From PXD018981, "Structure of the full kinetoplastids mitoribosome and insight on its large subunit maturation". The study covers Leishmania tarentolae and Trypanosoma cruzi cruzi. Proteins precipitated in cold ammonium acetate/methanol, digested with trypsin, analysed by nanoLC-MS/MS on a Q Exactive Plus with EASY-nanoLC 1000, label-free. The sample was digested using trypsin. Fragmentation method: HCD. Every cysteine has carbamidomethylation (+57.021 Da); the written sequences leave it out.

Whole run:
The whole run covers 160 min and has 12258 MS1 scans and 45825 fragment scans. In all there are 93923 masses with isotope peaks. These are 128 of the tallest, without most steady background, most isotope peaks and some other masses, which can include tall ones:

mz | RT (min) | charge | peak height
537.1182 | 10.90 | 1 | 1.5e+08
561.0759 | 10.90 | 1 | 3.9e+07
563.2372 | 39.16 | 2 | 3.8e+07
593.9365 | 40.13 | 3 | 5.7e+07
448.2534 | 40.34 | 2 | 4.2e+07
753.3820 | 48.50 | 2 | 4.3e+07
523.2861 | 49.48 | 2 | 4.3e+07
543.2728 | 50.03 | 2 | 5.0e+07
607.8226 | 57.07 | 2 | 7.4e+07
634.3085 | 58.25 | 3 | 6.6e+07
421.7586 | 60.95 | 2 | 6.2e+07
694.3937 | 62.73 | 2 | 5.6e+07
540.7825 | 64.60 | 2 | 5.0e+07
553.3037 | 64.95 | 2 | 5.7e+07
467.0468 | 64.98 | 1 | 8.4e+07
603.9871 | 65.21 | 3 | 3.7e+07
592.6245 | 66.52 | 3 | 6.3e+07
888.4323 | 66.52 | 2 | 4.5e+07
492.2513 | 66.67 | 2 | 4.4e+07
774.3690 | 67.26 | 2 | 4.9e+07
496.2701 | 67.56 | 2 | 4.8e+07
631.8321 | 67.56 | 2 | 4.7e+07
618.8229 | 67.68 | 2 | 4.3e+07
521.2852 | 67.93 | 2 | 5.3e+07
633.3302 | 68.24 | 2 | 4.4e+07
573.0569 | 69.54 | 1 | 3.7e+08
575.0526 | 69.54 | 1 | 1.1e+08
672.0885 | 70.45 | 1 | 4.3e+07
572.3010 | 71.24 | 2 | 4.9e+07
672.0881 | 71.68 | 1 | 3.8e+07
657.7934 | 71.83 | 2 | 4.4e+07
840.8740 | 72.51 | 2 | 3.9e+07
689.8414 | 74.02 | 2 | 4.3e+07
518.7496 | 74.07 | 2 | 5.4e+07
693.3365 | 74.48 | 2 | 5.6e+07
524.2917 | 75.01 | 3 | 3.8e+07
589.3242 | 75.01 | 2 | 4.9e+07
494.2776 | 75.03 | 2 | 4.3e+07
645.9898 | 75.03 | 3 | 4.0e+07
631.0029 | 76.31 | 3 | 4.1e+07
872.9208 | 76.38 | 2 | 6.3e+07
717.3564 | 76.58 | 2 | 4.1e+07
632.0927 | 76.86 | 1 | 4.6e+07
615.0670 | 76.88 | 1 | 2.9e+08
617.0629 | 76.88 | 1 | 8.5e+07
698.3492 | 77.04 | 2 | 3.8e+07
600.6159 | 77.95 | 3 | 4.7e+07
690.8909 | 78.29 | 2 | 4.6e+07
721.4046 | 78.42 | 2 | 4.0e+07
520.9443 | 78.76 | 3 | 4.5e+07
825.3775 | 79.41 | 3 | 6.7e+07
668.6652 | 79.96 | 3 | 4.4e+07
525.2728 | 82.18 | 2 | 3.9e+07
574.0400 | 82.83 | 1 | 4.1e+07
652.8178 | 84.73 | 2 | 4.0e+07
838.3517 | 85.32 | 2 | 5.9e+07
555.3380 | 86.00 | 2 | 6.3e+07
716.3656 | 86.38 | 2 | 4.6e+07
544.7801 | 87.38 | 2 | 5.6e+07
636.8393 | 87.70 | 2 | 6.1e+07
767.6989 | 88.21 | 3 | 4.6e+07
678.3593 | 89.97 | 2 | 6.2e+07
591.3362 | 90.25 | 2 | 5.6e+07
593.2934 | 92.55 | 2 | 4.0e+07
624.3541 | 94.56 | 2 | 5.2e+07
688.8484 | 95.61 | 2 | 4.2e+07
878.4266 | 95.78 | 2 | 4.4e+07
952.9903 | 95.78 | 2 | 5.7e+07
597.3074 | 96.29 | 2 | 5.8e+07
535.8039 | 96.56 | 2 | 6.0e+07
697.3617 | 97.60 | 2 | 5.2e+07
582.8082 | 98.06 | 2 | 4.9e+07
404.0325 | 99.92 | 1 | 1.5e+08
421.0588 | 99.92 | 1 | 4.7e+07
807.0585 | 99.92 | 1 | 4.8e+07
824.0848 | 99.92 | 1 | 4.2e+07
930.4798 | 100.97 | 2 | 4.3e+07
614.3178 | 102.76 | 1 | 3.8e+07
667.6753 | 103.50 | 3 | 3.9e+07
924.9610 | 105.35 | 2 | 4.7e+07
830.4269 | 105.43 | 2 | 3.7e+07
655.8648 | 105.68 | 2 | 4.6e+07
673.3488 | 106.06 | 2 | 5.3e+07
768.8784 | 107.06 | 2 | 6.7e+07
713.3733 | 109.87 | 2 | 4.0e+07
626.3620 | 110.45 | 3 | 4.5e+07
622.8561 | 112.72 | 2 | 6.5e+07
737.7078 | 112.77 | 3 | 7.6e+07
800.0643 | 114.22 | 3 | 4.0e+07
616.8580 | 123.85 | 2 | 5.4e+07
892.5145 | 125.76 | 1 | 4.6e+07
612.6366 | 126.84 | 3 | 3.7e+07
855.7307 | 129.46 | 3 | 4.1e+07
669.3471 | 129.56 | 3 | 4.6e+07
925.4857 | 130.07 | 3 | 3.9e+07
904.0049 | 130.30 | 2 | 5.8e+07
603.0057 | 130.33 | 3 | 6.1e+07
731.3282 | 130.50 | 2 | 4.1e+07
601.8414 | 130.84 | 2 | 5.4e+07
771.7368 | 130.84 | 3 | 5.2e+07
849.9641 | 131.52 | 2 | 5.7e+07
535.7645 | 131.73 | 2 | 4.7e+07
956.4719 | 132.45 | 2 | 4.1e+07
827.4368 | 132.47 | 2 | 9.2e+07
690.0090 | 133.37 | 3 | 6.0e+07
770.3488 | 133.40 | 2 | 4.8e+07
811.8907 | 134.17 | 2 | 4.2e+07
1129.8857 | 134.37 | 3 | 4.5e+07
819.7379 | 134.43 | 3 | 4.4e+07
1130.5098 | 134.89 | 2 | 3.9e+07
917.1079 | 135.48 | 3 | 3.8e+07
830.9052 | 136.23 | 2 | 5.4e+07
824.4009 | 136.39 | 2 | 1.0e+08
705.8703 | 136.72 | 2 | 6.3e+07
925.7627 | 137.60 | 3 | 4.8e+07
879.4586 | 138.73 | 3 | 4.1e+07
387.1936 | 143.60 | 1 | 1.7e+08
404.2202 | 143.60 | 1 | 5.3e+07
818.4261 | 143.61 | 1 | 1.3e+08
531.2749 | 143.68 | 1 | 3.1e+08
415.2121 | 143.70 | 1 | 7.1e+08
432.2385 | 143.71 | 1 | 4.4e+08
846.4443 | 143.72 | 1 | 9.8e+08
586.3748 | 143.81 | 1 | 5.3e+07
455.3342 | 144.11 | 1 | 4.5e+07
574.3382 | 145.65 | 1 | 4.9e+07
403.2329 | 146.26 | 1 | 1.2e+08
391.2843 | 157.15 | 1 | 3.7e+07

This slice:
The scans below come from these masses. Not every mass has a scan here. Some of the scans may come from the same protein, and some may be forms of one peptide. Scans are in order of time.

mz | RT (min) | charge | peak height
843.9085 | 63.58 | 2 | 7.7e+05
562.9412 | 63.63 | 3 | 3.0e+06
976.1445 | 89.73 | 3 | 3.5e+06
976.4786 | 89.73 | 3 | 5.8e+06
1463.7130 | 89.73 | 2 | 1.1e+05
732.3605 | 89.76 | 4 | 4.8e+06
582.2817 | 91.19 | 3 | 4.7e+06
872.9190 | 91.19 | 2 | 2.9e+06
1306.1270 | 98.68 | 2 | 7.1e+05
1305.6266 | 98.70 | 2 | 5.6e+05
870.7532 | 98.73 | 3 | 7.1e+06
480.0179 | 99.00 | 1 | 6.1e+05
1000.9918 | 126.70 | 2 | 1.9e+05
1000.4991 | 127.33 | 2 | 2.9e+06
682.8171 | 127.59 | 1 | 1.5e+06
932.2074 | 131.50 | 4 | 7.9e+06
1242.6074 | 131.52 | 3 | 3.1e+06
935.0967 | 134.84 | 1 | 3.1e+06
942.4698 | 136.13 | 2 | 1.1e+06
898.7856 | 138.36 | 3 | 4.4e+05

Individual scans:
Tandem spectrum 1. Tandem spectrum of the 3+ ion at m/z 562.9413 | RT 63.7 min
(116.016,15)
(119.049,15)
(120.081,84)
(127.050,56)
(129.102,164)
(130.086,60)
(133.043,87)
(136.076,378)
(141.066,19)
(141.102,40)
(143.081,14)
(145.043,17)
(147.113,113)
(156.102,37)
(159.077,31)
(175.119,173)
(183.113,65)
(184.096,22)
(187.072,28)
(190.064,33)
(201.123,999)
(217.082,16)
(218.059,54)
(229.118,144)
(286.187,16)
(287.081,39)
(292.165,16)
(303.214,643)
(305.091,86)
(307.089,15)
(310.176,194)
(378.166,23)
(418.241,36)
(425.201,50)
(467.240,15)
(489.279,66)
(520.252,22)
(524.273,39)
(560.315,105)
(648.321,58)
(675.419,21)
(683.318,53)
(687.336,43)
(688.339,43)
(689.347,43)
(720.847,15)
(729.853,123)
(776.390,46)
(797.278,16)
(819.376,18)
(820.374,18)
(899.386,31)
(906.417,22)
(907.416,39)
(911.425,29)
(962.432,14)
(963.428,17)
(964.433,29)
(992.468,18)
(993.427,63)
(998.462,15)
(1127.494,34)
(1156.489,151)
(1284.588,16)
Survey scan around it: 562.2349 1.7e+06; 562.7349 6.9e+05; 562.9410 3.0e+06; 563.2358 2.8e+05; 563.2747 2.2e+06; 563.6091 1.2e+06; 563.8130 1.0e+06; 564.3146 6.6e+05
Ion assignments: {"175.12": "y1 +R", "303.21": "y2 +K", "418.24": "y3 +D", "489.28": "y4 +A", "560.32": "y5 +A", "776.39": "y7 +SE", "992.47": "y9 +TD", "648.32": "y11++ +FR", "729.85": "y12++ +Y", "229.12": "b2 +DL", "911.43": "b7", "998.46": "b8 +S", "1127.49": "b9 +E", "286.19": "y2-NH3", "720.85": "y12-H2O++", "201.12": "a2", "143.08": "AA internal", "159.08": "AD-CO internal", "187.07": "AD internal", "217.08": "TD internal", "467.24": "YFR internal", "520.25": "FRTD internal", "120.08": "imm F", "136.08": "imm Y"}
Potential peptides:
1. DLYFRTDSEAADKR (99%)
Source protein: Uncharacterized protein (LtaPh_2316300, A0A640KGG8)
Another precursor seems to contribute: CGSMYVDYK [z=2] - y1 147.11, b2 218.06, b3 305.09, y2 310.18, y3 425.20, y4 524.27, y5 687.34, y8 962.43

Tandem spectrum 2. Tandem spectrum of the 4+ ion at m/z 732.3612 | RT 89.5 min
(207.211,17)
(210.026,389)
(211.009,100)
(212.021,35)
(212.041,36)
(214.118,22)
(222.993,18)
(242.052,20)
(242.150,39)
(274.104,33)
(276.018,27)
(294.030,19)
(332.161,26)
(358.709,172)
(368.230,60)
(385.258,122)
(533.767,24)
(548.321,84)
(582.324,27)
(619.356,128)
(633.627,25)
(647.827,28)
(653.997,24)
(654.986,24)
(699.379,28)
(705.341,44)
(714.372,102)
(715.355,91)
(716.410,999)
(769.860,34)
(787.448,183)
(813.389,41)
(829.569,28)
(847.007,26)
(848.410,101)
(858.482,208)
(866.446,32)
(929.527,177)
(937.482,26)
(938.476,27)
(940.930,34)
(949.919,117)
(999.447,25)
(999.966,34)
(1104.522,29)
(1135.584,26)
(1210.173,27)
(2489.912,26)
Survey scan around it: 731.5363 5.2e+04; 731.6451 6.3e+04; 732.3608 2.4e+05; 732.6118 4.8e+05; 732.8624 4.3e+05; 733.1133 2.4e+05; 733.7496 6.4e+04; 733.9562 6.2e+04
Ion assignments: {"385.26": "y3 +PLR", "548.32": "y4 +Y", "619.36": "y5 +A", "716.41": "y6 +P", "358.71": "y6++", "787.45": "y7 +A", "858.48": "y8 +A", "929.53": "y9 +A", "866.45": "b9", "937.48": "b10 +A", "533.77": "b11++ +E", "647.83": "b13++ +LD", "705.34": "b14++ +D", "769.86": "b15++ +E", "813.39": "b16++ +S", "949.92": "b19++ +TDG", "633.63": "b19+++", "999.45": "b20++ +V", "368.23": "y3-NH3", "699.38": "y6-NH3", "940.93": "b19-H2O++", "214.12": "AAA internal", "242.15": "VAA internal", "274.10": "TDG internal", "332.16": "PAY internal"}
Potential peptides:
1. STKGHGVAQAELDDESTDGVAAAPAYPLR (99%)
Source protein: Uncharacterized protein (LtaPh_2316300, A0A640KGG8)

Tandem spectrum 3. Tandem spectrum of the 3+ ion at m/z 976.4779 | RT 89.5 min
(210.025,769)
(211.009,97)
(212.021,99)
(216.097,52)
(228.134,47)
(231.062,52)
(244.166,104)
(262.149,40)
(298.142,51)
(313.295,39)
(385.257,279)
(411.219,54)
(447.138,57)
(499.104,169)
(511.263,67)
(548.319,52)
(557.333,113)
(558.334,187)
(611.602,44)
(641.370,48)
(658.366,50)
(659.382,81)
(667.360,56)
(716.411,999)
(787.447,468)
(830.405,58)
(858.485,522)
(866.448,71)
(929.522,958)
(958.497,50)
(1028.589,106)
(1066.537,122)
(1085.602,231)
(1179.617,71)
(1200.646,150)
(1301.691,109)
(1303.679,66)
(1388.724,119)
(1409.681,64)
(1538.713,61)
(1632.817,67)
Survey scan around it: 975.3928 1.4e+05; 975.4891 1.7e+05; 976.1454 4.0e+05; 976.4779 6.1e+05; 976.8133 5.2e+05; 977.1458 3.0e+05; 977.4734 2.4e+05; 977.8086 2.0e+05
Ion assignments: {"385.26": "y3 +PLR", "548.32": "y4 +Y", "716.41": "y6 +PA", "787.45": "y7 +A", "858.49": "y8 +A", "929.52": "y9 +A", "1028.59": "y10 +V", "1085.60": "y11 +G", "1200.65": "y12 +D", "1301.69": "y13 +T", "1388.72": "y14 +S", "511.26": "b5", "667.36": "b7 +GV", "866.45": "b9 +AQ", "1066.54": "b11 +AE", "1179.62": "b12 +L", "1409.68": "b14 +DD", "1538.71": "b15 +E", "228.13": "GVA internal", "231.06": "DD internal", "447.14": "DDES internal"}
Potential peptides:
1. STKGHGVAQAELDDESTDGVAAAPAYPLR isolated at M+1 (99%)
Source protein: Uncharacterized protein (LtaPh_2316300, A0A640KGG8)

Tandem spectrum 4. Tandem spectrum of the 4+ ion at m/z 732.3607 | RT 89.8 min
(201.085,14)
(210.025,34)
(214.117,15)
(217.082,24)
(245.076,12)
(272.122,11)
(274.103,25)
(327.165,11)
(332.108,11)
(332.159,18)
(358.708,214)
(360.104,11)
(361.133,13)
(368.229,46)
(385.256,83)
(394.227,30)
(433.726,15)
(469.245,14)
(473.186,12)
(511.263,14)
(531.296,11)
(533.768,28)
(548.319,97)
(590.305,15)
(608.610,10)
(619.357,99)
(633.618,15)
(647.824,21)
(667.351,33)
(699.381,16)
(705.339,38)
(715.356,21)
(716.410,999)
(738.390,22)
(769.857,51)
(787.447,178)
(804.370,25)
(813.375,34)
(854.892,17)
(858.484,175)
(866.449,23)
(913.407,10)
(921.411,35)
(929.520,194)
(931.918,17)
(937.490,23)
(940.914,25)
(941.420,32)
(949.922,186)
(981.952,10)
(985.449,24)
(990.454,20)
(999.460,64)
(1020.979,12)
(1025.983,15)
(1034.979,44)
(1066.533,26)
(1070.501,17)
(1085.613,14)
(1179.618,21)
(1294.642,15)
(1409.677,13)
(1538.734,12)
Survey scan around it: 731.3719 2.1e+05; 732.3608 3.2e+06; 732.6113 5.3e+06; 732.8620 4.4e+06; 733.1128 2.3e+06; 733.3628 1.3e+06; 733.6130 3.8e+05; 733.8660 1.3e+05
The same precursor as scan 2 and at about the same time. The peaks in common include scan 2's y3, y4, y5, y6, y6++, y7, y8 and y9.
Ion assignments: {"385.26": "y3 +PLR", "548.32": "y4 +Y", "619.36": "y5 +A", "716.41": "y6 +P", "358.71": "y6++", "787.45": "y7 +A", "394.23": "y7++", "858.48": "y8 +A", "929.52": "y9 +A", "1085.61": "y11 +GV", "511.26": "b5", "667.35": "b7 +GV", "738.39": "b8 +A", "866.45": "b9 +Q", "433.73": "b9++", "937.49": "b10 +A", "469.25": "b10++", "1066.53": "b11 +E", "533.77": "b11++", "1179.62": "b12 +L", "590.31": "b12++", "1294.64": "b13 +D", "647.82": "b13++", "1409.68": "b14 +D", "705.34": "b14++", "769.86": "b15++ +E", "813.38": "b16++ +S", "921.41": "b18++ +TD", "949.92": "b19++ +G", "633.62": "b19+++", "999.46": "b20++ +V", "1034.98": "b21++ +A", "1070.50": "b22++ +A", "368.23": "y3-NH3", "531.30": "y4-NH3", "699.38": "y6-NH3", "804.37": "b16-H2O++", "854.89": "b17-H2O++", "940.91": "b19-H2O++", "990.45": "b20-H2O++", "201.09": "AE internal", "214.12": "AAA internal", "217.08": "ES internal", "245.08": "DE internal", "272.12": "DGV internal", "274.10": "TDG internal", "332.11": "DES internal", "332.16": "PAY internal", "360.10": "DDE internal", "473.19": "ELDD internal", "941.42": "b19-H2O++ isotope"}
Potential peptides:
1. STKGHGVAQAELDDESTDGVAAAPAYPLR (99%)
Source protein: Uncharacterized protein (LtaPh_2316300, A0A640KGG8)

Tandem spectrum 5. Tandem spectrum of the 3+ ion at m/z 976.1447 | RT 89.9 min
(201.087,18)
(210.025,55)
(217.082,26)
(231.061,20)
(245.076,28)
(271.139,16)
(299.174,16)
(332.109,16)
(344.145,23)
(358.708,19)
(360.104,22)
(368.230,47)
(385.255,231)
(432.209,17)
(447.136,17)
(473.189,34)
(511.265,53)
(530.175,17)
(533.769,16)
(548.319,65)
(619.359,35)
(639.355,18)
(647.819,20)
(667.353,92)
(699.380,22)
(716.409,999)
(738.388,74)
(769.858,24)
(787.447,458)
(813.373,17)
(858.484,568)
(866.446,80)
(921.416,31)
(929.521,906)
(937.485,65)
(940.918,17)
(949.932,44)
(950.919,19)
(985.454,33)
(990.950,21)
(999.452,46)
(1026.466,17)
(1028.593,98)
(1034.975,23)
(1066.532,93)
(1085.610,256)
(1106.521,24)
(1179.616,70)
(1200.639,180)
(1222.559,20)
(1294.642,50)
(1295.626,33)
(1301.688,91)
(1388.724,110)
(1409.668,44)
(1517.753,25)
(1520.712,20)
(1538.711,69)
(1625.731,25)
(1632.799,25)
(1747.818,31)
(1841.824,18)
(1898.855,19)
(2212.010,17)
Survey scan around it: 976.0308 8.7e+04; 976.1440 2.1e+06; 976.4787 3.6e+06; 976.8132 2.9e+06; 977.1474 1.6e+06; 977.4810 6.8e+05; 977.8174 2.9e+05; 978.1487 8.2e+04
Same neutral mass as scan 4, in a different charge state and at about the same time. Recurring here: that scan's y4, y5, y6, y6++, y7, y8, y9 and y11.
Ion assignments: {"385.26": "y3 +PLR", "548.32": "y4 +Y", "619.36": "y5 +A", "716.41": "y6 +P", "358.71": "y6++", "787.45": "y7 +A", "858.48": "y8 +A", "929.52": "y9 +A", "1028.59": "y10 +V", "1085.61": "y11 +G", "1200.64": "y12 +D", "1301.69": "y13 +T", "1388.72": "y14 +S", "1517.75": "y15 +E", "1632.80": "y16 +D", "1747.82": "y17 +D", "511.27": "b5", "667.35": "b7 +GV", "738.39": "b8 +A", "866.45": "b9 +Q", "937.49": "b10 +A", "1066.53": "b11 +E", "533.77": "b11++", "1179.62": "b12 +L", "1294.64": "b13 +D", "647.82": "b13++", "1409.67": "b14 +D", "1538.71": "b15 +E", "769.86": "b15++", "1625.73": "b16 +S", "813.37": "b16++", "1841.82": "b18 +TD", "921.42": "b18++", "1898.86": "b19 +G", "949.93": "b19++", "999.45": "b20++ +V", "1034.98": "b21++ +A", "368.23": "y3-NH3", "699.38": "y6-NH3", "299.17": "b3-H2O", "1520.71": "b15-H2O", "940.92": "b19-H2O++", "990.95": "b20-NH3++", "1026.47": "b21-NH3++", "639.36": "a7", "201.09": "AE internal", "217.08": "ES internal", "231.06": "DD internal", "245.08": "DE internal", "271.14": "AQA internal", "332.11": "DES internal", "344.15": "LDD internal", "360.10": "DDE internal", "447.14": "DDES internal", "473.19": "ELDD internal"}
Potential peptides:
1. STKGHGVAQAELDDESTDGVAAAPAYPLR (99%)
Source protein: Uncharacterized protein (LtaPh_2316300, A0A640KGG8)

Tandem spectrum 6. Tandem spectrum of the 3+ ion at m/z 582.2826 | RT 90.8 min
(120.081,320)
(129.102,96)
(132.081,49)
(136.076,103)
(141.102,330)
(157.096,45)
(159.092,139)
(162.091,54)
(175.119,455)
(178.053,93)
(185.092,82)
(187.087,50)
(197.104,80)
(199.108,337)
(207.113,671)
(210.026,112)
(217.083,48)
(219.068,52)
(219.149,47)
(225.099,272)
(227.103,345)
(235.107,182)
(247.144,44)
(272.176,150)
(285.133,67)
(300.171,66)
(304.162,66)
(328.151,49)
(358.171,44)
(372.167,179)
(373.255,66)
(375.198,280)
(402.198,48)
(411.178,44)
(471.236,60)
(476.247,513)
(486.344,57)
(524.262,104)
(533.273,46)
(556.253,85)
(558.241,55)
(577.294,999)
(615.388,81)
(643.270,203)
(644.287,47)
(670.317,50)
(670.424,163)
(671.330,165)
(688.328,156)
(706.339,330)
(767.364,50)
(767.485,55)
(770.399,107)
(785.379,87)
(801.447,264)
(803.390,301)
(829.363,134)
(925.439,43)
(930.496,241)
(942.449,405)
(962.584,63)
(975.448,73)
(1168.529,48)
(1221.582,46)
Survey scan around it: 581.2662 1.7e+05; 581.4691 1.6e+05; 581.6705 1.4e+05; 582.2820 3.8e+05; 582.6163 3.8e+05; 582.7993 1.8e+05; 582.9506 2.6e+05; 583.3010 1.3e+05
Ion assignments: {"175.12": "y1 +R", "304.16": "y2 +E", "375.20": "y3 +A", "476.25": "y4 +T", "577.29": "y5 +T", "706.34": "y6 +E", "803.39": "y7 +P", "402.20": "y7++", "1221.58": "y11", "300.17": "b2 +LW", "524.26": "b4 +SH", "671.33": "b5 +F", "770.40": "b6 +V", "942.45": "b8 +GD", "358.17": "y3-NH3", "688.33": "y6-H2O", "785.38": "y7-H2O", "272.18": "a2", "129.10": "VG-CO internal", "157.10": "VG internal", "197.10": "SH-CO internal", "199.11": "PE-CO internal", "219.15": "FV-CO internal", "225.10": "SH internal", "227.10": "PE internal", "247.14": "FV internal", "285.13": "HF internal", "328.15": "PET internal", "372.17": "SHF internal", "411.18": "WSH internal", "471.24": "SHFV internal", "120.08": "imm F", "159.09": "imm W"}
Potential peptides:
1. LWSHFVGDPETTAER (99%)
Source protein: Uncharacterized protein (LtaPh_2316300, A0A640KGG8)

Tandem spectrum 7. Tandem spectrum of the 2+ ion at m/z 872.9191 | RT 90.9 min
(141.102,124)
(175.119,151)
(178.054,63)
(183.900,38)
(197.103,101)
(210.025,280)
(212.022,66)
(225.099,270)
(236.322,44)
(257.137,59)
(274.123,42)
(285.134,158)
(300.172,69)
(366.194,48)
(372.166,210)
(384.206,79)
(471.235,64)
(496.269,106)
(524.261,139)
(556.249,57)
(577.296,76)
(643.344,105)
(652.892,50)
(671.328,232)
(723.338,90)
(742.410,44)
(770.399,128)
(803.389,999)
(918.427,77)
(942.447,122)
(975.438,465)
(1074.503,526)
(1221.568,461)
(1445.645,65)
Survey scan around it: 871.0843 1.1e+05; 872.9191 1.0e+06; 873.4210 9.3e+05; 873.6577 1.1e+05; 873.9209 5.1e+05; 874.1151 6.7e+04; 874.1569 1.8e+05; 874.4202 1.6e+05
The same neutral mass as scan 6, at another charge and at about the same time. Recurring here: that scan's b4, b5, b6, b8, y1, y5, y7 and y11.
Ion assignments: {"175.12": "y1 +R", "577.30": "y5", "803.39": "y7 +PE", "918.43": "y8 +D", "975.44": "y9 +G", "1074.50": "y10 +V", "1221.57": "y11 +F", "1445.65": "y13 +SH", "723.34": "y13++", "300.17": "b2 +LW", "524.26": "b4 +SH", "671.33": "b5 +F", "770.40": "b6 +V", "942.45": "b8 +GD", "496.27": "a4", "197.10": "SH-CO internal", "225.10": "SH internal", "285.13": "HF internal", "372.17": "SHF internal", "384.21": "HFV internal", "471.24": "SHFV internal"}
Potential peptides:
1. LWSHFVGDPETTAER (99%)
Source protein: Uncharacterized protein (LtaPh_2316300, A0A640KGG8)

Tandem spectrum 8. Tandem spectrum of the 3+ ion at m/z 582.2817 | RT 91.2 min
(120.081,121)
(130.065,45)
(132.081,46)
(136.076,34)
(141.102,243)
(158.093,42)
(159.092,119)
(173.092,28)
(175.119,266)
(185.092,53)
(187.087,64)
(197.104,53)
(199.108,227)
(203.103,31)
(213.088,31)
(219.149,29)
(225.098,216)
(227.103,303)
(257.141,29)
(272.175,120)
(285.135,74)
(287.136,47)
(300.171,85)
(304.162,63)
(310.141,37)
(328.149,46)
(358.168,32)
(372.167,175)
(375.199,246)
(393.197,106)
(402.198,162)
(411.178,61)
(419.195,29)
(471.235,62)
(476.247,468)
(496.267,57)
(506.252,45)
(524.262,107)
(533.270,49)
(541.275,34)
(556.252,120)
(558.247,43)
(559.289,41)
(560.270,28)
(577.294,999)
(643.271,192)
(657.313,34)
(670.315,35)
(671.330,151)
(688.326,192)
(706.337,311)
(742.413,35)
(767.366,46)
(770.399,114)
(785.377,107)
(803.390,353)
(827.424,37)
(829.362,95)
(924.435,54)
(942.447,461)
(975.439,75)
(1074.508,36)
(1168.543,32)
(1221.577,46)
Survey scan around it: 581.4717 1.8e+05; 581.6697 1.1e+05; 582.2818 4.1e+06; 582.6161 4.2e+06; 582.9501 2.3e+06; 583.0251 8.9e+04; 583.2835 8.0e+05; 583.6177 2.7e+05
The same neutral mass as scan 7, at another charge and at about the same time. The peaks in common include that scan's b6, b8, y1, y5, y7, y9, y10 and y11.
Ion assignments: {"175.12": "y1 +R", "304.16": "y2 +E", "375.20": "y3 +A", "476.25": "y4 +T", "577.29": "y5 +T", "706.34": "y6 +E", "803.39": "y7 +P", "402.20": "y7++", "975.44": "y9 +GD", "1074.51": "y10 +V", "1221.58": "y11 +F", "300.17": "b2 +LW", "524.26": "b4 +SH", "671.33": "b5 +F", "770.40": "b6 +V", "827.42": "b7 +G", "942.45": "b8 +D", "1168.54": "b10 +PE", "158.09": "y1-NH3", "287.14": "y2-NH3", "358.17": "y3-NH3", "559.29": "y5-H2O", "560.27": "y5-NH3", "688.33": "y6-H2O", "785.38": "y7-H2O", "393.20": "y7-H2O++", "506.25": "b4-H2O", "924.44": "b8-H2O", "272.18": "a2", "496.27": "a4", "173.09": "TA internal", "185.09": "DP-CO internal", "197.10": "SH-CO internal", "199.11": "PE-CO internal", "203.10": "TT internal", "213.09": "DP internal", "225.10": "SH internal", "227.10": "PE internal", "257.14": "HF-CO internal", "285.14": "HF internal", "310.14": "PET-H2O internal", "328.15": "PET internal", "372.17": "SHF internal", "411.18": "WSH internal", "419.20": "FVGD internal", "471.24": "SHFV internal", "558.25": "WSHF internal", "120.08": "imm F", "159.09": "imm W"}
Potential peptides:
1. LWSHFVGDPETTAER (99%)
Source protein: Uncharacterized protein (LtaPh_2316300, A0A640KGG8)

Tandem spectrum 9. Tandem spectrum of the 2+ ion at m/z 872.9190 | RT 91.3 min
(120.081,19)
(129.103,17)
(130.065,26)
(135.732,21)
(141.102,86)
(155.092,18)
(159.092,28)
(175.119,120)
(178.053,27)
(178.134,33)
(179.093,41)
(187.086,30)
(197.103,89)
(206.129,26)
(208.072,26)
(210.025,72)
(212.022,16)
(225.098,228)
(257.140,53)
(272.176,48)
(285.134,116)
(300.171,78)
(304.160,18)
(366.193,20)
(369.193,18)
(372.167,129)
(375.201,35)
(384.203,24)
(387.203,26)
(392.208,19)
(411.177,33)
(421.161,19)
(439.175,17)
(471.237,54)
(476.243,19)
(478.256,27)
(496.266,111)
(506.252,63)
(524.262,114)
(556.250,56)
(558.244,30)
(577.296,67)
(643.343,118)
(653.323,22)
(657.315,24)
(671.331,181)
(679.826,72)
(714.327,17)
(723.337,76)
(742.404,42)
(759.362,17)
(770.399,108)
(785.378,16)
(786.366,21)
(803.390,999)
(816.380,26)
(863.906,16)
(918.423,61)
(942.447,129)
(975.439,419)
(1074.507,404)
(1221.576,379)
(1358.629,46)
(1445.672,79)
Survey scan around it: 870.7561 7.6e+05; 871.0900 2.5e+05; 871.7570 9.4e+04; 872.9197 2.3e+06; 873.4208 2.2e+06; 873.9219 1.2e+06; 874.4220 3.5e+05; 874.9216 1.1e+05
Same neutral mass as scan 8, in a different charge state and at about the same time. Recurring here: scan 8's y2, y3, y4, y5, y7, y9, y10 and y11.
Ion assignments: {"175.12": "y1 +R", "304.16": "y2 +E", "375.20": "y3 +A", "476.24": "y4 +T", "577.30": "y5 +T", "803.39": "y7 +PE", "918.42": "y8 +D", "975.44": "y9 +G", "1074.51": "y10 +V", "1221.58": "y11 +F", "1358.63": "y12 +H", "679.83": "y12++", "1445.67": "y13 +S", "723.34": "y13++", "816.38": "y14++ +W", "300.17": "b2 +LW", "387.20": "b3 +S", "524.26": "b4 +H", "671.33": "b5 +F", "770.40": "b6 +V", "942.45": "b8 +GD", "785.38": "y7-H2O", "786.37": "y7-NH3", "714.33": "y13-H2O++", "369.19": "b3-H2O", "506.25": "b4-H2O", "653.32": "b5-H2O", "272.18": "a2", "496.27": "a4", "742.40": "a6", "863.91": "precursor-H2O++", "197.10": "SH-CO internal", "225.10": "SH internal", "257.14": "HF-CO internal", "285.13": "HF internal", "372.17": "SHF internal", "384.20": "HFV internal", "411.18": "WSH internal", "471.24": "SHFV internal", "558.24": "WSHF internal", "120.08": "imm F", "159.09": "imm W"}
Potential peptides:
1. LWSHFVGDPETTAER (99%)
Source protein: Uncharacterized protein (LtaPh_2316300, A0A640KGG8)

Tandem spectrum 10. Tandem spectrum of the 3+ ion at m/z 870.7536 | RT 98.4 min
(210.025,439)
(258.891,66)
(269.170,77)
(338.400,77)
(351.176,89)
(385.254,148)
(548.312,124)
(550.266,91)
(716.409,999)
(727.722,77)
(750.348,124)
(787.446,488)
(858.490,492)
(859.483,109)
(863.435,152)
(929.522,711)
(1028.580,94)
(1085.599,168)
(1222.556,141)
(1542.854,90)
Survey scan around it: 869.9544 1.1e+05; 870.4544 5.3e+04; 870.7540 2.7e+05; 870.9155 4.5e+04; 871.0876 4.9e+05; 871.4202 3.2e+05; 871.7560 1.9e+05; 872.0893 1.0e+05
Relative to scan 5, the neutral mass is about 316.17 Da lighter. Recurring here: scan 5's y3, y4, y6, y7, y8, y9, y10 and y11. Moved by the same mass: scan 5's b7 to 351.18 (b4 here), b9 to 550.27 (b6 here), b11 to 750.35 (b8 here), b12 to 863.44 (b9 here), b15 to 1222.56 (b12 here).
Ion assignments: {"385.25": "y3 +PLR", "548.31": "y4 +Y", "716.41": "y6 +PA", "787.45": "y7 +A", "858.49": "y8 +A", "929.52": "y9 +A", "1028.58": "y10 +V", "1085.60": "y11 +G", "351.18": "b4", "550.27": "b6 +AQ", "750.35": "b8 +AE", "863.44": "b9 +L", "1222.56": "b12 +DDE"}
Potential peptides:
1. GHGVAQAELDDESTDGVAAAPAYPLR (99%)
Source protein: Uncharacterized protein (LtaPh_2316300, A0A640KGG8)

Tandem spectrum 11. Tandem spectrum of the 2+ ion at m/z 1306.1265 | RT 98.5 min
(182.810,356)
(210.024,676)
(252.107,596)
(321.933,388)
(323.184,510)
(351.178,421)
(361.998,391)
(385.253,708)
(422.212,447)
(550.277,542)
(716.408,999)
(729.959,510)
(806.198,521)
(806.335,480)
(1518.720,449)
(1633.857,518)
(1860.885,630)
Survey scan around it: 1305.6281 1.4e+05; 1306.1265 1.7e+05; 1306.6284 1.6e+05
Ion assignments: {"385.25": "y3 +PLR", "716.41": "y6 +PAY", "1860.89": "y18", "252.11": "b3 +GHG", "351.18": "b4 +V", "422.21": "b5 +A"}
Potential peptides:
1. GHGVAQAELDDESTDGVAAAPAYPLR isolated at M+1 (90%)
Source protein: Uncharacterized protein (LtaPh_2316300, A0A640KGG8)

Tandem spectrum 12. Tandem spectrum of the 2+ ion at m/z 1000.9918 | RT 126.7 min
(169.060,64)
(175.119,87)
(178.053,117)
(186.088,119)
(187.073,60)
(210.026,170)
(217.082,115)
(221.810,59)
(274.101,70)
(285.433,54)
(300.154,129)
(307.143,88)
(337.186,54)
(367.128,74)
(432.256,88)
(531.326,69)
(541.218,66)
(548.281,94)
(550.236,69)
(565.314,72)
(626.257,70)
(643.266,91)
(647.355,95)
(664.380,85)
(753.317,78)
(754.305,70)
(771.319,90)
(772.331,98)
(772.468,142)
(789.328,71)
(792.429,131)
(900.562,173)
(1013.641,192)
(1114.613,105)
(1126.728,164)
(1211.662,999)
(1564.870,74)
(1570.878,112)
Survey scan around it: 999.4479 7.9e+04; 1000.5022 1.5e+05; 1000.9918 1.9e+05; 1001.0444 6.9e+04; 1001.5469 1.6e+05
Ion assignments: {"307.14": "y2 +CK", "548.28": "y4 +QL", "647.36": "y5 +V", "1114.61": "y9", "1211.66": "y10 +P", "186.09": "b2 +GQ", "789.33": "b8", "169.06": "b2-NH3", "643.27": "b7-H2O", "771.32": "b8-H2O", "565.31": "PPAWL internal", "664.38": "PPAWLV internal"}
Potential peptides:
1. GQSEGTTQPPAWLVQLCK isolated at M+1 (40%)
2. GQSEGTTQ(deam)PPAWLVQLCK (35%)
3. GQ(deam)SEGTTQPPAWLVQLCK (10%)
Source protein: Uncharacterized protein (LtaPh_2316300, A0A640KGG8)

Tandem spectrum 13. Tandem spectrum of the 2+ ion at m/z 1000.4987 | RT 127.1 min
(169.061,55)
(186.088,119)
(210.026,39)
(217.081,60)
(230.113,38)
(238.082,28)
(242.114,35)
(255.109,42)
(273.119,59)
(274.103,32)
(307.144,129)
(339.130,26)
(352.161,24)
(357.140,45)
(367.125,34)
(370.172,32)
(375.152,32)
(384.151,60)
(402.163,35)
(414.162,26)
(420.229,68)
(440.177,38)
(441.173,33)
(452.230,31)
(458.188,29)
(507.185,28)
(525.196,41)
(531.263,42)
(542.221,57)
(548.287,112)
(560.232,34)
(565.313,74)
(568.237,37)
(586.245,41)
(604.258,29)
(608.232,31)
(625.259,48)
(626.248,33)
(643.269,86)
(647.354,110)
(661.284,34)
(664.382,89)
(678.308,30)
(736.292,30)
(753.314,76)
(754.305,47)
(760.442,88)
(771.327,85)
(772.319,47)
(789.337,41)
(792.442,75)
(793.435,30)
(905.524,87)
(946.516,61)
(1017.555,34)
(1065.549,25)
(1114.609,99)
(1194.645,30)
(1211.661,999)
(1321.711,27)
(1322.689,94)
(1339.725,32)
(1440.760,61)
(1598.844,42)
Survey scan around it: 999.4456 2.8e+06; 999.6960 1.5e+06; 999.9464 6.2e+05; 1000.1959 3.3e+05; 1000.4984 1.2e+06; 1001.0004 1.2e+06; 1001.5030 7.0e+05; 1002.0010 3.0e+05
Ion assignments: {"307.14": "y2 +CK", "420.23": "y3 +L", "548.29": "y4 +Q", "647.35": "y5 +V", "760.44": "y6 +L", "946.52": "y7 +W", "1017.56": "y8 +A", "1114.61": "y9 +P", "1211.66": "y10 +P", "1339.73": "y11 +Q", "1440.76": "y12 +T", "1598.84": "y14 +GT", "186.09": "b2 +GQ", "273.12": "b3 +S", "402.16": "b4 +E", "560.23": "b6 +GT", "661.28": "b7 +T", "789.34": "b8 +Q", "531.26": "y4-NH3", "1194.65": "y10-NH3", "1322.69": "y11-NH3", "169.06": "b2-NH3", "255.11": "b3-H2O", "384.15": "b4-H2O", "441.17": "b5-H2O", "542.22": "b6-H2O", "643.27": "b7-H2O", "771.33": "b8-H2O", "772.32": "b8-NH3", "217.08": "SE internal", "230.11": "TQ internal", "274.10": "SEG internal", "375.15": "SEGT internal", "452.23": "PPAW internal", "565.31": "PPAWL internal", "664.38": "PPAWLV internal"}
Potential peptides:
1. GQSEGTTQPPAWLVQLCK (99%)
Source protein: Uncharacterized protein (LtaPh_2316300, A0A640KGG8)

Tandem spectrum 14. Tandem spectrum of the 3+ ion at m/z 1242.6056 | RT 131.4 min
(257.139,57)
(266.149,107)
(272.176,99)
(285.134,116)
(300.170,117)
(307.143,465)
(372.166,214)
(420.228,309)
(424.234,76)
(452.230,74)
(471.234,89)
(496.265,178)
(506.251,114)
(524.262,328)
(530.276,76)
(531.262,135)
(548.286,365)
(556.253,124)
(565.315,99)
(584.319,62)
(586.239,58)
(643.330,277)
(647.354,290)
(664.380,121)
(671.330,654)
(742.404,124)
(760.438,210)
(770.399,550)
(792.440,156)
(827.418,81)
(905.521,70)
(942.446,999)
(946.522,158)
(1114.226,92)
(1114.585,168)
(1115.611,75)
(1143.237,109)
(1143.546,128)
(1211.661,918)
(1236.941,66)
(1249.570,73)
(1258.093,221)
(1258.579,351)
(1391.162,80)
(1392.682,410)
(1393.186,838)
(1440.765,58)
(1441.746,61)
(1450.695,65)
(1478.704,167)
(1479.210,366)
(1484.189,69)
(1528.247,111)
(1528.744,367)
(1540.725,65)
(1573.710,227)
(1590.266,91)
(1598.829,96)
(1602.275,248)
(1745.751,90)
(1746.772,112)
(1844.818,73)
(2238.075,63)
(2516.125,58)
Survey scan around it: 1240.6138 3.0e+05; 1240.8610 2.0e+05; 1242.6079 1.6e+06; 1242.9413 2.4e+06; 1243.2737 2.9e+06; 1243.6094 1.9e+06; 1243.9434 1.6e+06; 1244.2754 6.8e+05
Relative to scan 13, this peptide measures about 1725.81 Da heavier. The peaks in common include that scan's y3, y4, y5, y6, y7, y10, y12 and y14.
Ion assignments: {"307.14": "y2 +CK", "420.23": "y3 +L", "548.29": "y4 +Q", "647.35": "y5 +V", "760.44": "y6 +L", "946.52": "y7 +W", "1211.66": "y10 +PPA", "1440.77": "y12 +TQ", "1598.83": "y14 +GT", "1392.68": "y25++", "1478.70": "y27++ +GD", "1528.25": "y28++ +V", "300.17": "b2 +LW", "524.26": "b4 +SH", "671.33": "b5 +F", "770.40": "b6 +V", "827.42": "b7 +G", "942.45": "b8 +D", "530.28": "y4-H2O", "531.26": "y4-NH3", "506.25": "b4-H2O", "1249.57": "b23-NH3++", "272.18": "a2", "496.27": "a4", "742.40": "a6", "257.14": "HF-CO internal", "266.15": "PPA internal", "285.13": "HF internal", "372.17": "SHF internal", "452.23": "PPAW internal", "471.23": "SHFV internal", "565.32": "PPAWL internal", "664.38": "PPAWLV internal", "1393.19": "y25++ isotope", "1479.21": "y27++ isotope", "1528.74": "y28++ isotope"}
Potential peptides:
1. LWSHFVGDPETTAERGQSEGTTQPPAWLVQLCK (90%)
Source protein: Uncharacterized protein (LtaPh_2316300, A0A640KGG8)

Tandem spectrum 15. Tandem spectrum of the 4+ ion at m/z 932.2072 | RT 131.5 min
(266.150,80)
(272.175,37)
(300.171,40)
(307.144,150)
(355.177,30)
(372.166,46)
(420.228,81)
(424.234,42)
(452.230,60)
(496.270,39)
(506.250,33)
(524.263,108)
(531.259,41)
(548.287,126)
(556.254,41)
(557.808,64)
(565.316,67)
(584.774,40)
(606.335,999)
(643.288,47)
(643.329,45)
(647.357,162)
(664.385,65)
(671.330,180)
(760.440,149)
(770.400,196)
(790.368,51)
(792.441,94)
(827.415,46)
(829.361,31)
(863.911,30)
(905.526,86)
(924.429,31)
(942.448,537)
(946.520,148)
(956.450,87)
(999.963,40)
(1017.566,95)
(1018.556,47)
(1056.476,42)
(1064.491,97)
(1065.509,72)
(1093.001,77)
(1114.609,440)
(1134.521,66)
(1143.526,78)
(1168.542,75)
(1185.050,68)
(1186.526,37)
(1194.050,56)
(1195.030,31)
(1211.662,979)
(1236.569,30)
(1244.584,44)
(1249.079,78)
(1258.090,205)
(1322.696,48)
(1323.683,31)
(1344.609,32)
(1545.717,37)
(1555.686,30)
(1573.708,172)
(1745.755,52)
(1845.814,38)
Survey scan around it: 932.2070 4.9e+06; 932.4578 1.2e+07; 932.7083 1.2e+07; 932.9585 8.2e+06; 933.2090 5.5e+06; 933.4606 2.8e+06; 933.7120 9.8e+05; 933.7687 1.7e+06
The same neutral mass as scan 14, in a different charge state and at about the same time. Shared peaks include scan 14's b8, y2, y3, y4, y5, y6, y7 and y10.
Ion assignments: {"307.14": "y2 +CK", "420.23": "y3 +L", "548.29": "y4 +Q", "647.36": "y5 +V", "760.44": "y6 +L", "946.52": "y7 +W", "1114.61": "y9 +PA", "557.81": "y9++", "1211.66": "y10 +P", "606.34": "y10++", "300.17": "b2 +LW", "524.26": "b4 +SH", "671.33": "b5 +F", "770.40": "b6 +V", "827.42": "b7 +G", "942.45": "b8 +D", "1168.54": "b10 +PE", "584.77": "b10++", "863.91": "b15++", "956.45": "b17++ +GQ", "999.96": "b18++ +S", "1064.49": "b19++ +E", "1093.00": "b20++ +G", "1143.53": "b21++ +T", "1194.05": "b22++ +T", "1258.09": "b23++ +Q", "531.26": "y4-NH3", "1322.70": "y11-NH3", "506.25": "b4-H2O", "924.43": "b8-H2O", "1134.52": "b21-H2O++", "1185.05": "b22-H2O++", "1249.08": "b23-H2O++", "272.18": "a2", "496.27": "a4", "266.15": "PPA internal", "355.18": "PAW internal", "372.17": "SHF internal", "452.23": "PPAW internal", "565.32": "PPAWL internal", "664.39": "PPAWLV internal"}
Potential peptides:
1. LWSHFVGDPETTAERGQSEGTTQPPAWLVQLCK (99%)
Source protein: Uncharacterized protein (LtaPh_2316300, A0A640KGG8)

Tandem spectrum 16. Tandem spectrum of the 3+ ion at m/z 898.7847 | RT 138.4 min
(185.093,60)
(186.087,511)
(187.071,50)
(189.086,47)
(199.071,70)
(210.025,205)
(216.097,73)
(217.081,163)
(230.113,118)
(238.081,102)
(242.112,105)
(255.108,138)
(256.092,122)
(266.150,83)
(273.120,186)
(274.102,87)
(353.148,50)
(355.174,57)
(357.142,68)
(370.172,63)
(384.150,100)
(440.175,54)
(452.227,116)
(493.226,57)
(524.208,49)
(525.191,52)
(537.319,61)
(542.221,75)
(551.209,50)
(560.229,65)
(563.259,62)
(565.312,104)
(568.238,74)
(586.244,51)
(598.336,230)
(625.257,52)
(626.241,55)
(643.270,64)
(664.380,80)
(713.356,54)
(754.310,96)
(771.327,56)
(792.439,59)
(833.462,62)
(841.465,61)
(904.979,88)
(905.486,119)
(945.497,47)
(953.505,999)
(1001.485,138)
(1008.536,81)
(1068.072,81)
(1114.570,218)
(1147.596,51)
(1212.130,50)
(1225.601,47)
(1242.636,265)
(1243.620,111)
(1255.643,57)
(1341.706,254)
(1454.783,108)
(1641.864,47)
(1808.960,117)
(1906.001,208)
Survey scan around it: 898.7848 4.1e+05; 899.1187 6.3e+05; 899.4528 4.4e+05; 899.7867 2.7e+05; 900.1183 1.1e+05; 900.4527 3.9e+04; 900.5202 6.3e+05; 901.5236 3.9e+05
Compared with scan 13, the neutral mass is about 694.35 Da heavier. Recurring here: scan 13's b2, b3 and b6. Moved by the same mass: that scan's y2 to 1001.49 (y7 here), y3 to 1114.57 (y8 here), y4 to 1242.64 (y9 here), y5 to 1341.71 (y10 here), y6 to 1454.78 (y11 here).
Ion assignments: {"598.34": "y4", "713.36": "y5 +D", "841.47": "y6 +K", "1001.49": "y7 +C", "1114.57": "y8 +L", "1242.64": "y9 +Q", "1341.71": "y10 +V", "1454.78": "y11 +L", "1808.96": "y14 +PAW", "904.98": "y14++", "1906.00": "y15 +P", "953.51": "y15++", "1068.07": "y17++ +TQ", "186.09": "b2 +GQ", "273.12": "b3 +S", "560.23": "b6 +EGT", "1225.60": "y9-NH3", "1008.54": "y16-H2O++", "255.11": "b3-H2O", "256.09": "b3-NH3", "384.15": "b4-H2O", "542.22": "b6-H2O", "643.27": "b7-H2O", "771.33": "b8-H2O", "187.07": "EG internal", "189.09": "SE-CO internal", "199.07": "SE-H2O internal", "216.10": "QS internal", "217.08": "SE internal", "230.11": "TQ internal", "266.15": "PPA internal", "274.10": "SEG internal", "355.17": "PAW internal", "452.23": "PPAW internal", "565.31": "PPAWL internal", "664.38": "PPAWLV internal", "905.49": "y14++ isotope"}
Potential peptides:
1. GQSEGTTQPPAWLVQLCKDLYFR (99%)
Source protein: Uncharacterized protein (LtaPh_2316300, A0A640KGG8)

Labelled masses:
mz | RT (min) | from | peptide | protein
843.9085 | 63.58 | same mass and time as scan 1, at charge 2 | DLYFRTDSEAADKR | Uncharacterized protein (A0A640KGG8)
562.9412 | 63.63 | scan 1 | DLYFRTDSEAADKR | Uncharacterized protein (A0A640KGG8)
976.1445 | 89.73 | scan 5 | STKGHGVAQAELDDESTDGVAAAPAYPLR | Uncharacterized protein (A0A640KGG8)
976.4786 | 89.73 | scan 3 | STKGHGVAQAELDDESTDGVAAAPAYPLR isolated at M+1 | Uncharacterized protein (A0A640KGG8)
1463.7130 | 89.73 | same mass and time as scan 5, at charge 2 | STKGHGVAQAELDDESTDGVAAAPAYPLR | Uncharacterized protein (A0A640KGG8)
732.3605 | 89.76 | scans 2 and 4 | STKGHGVAQAELDDESTDGVAAAPAYPLR | Uncharacterized protein (A0A640KGG8)
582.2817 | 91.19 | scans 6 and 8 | LWSHFVGDPETTAER | Uncharacterized protein (A0A640KGG8)
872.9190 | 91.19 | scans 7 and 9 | LWSHFVGDPETTAER | Uncharacterized protein (A0A640KGG8)
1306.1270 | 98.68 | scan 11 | GHGVAQAELDDESTDGVAAAPAYPLR isolated at M+1 | Uncharacterized protein (A0A640KGG8)
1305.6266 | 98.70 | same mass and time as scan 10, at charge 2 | GHGVAQAELDDESTDGVAAAPAYPLR | Uncharacterized protein (A0A640KGG8)
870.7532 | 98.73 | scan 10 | GHGVAQAELDDESTDGVAAAPAYPLR | Uncharacterized protein (A0A640KGG8)
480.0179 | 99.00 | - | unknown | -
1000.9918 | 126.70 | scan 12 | GQSEGTTQPPAWLVQLCK isolated at M+1 (uncertain) | Uncharacterized protein (A0A640KGG8)
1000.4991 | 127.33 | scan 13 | GQSEGTTQPPAWLVQLCK | Uncharacterized protein (A0A640KGG8)
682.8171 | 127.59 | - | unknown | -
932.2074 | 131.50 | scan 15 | LWSHFVGDPETTAERGQSEGTTQPPAWLVQLCK | Uncharacterized protein (A0A640KGG8)
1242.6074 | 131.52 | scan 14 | LWSHFVGDPETTAERGQSEGTTQPPAWLVQLCK | Uncharacterized protein (A0A640KGG8)
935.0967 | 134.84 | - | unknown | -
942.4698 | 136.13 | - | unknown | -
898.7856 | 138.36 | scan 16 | GQSEGTTQPPAWLVQLCKDLYFR | Uncharacterized protein (A0A640KGG8)

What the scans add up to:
- Scans 1, 2, 3, 4, 5, 6, 7, 8, 9, 10, 11, 12, 13, 14, 15 and 16: 7 peptides of Uncharacterized protein (LtaPh_2316300, A0A640KGG8). These scans cover residues 145-173 and 181-227 of its 778 residues.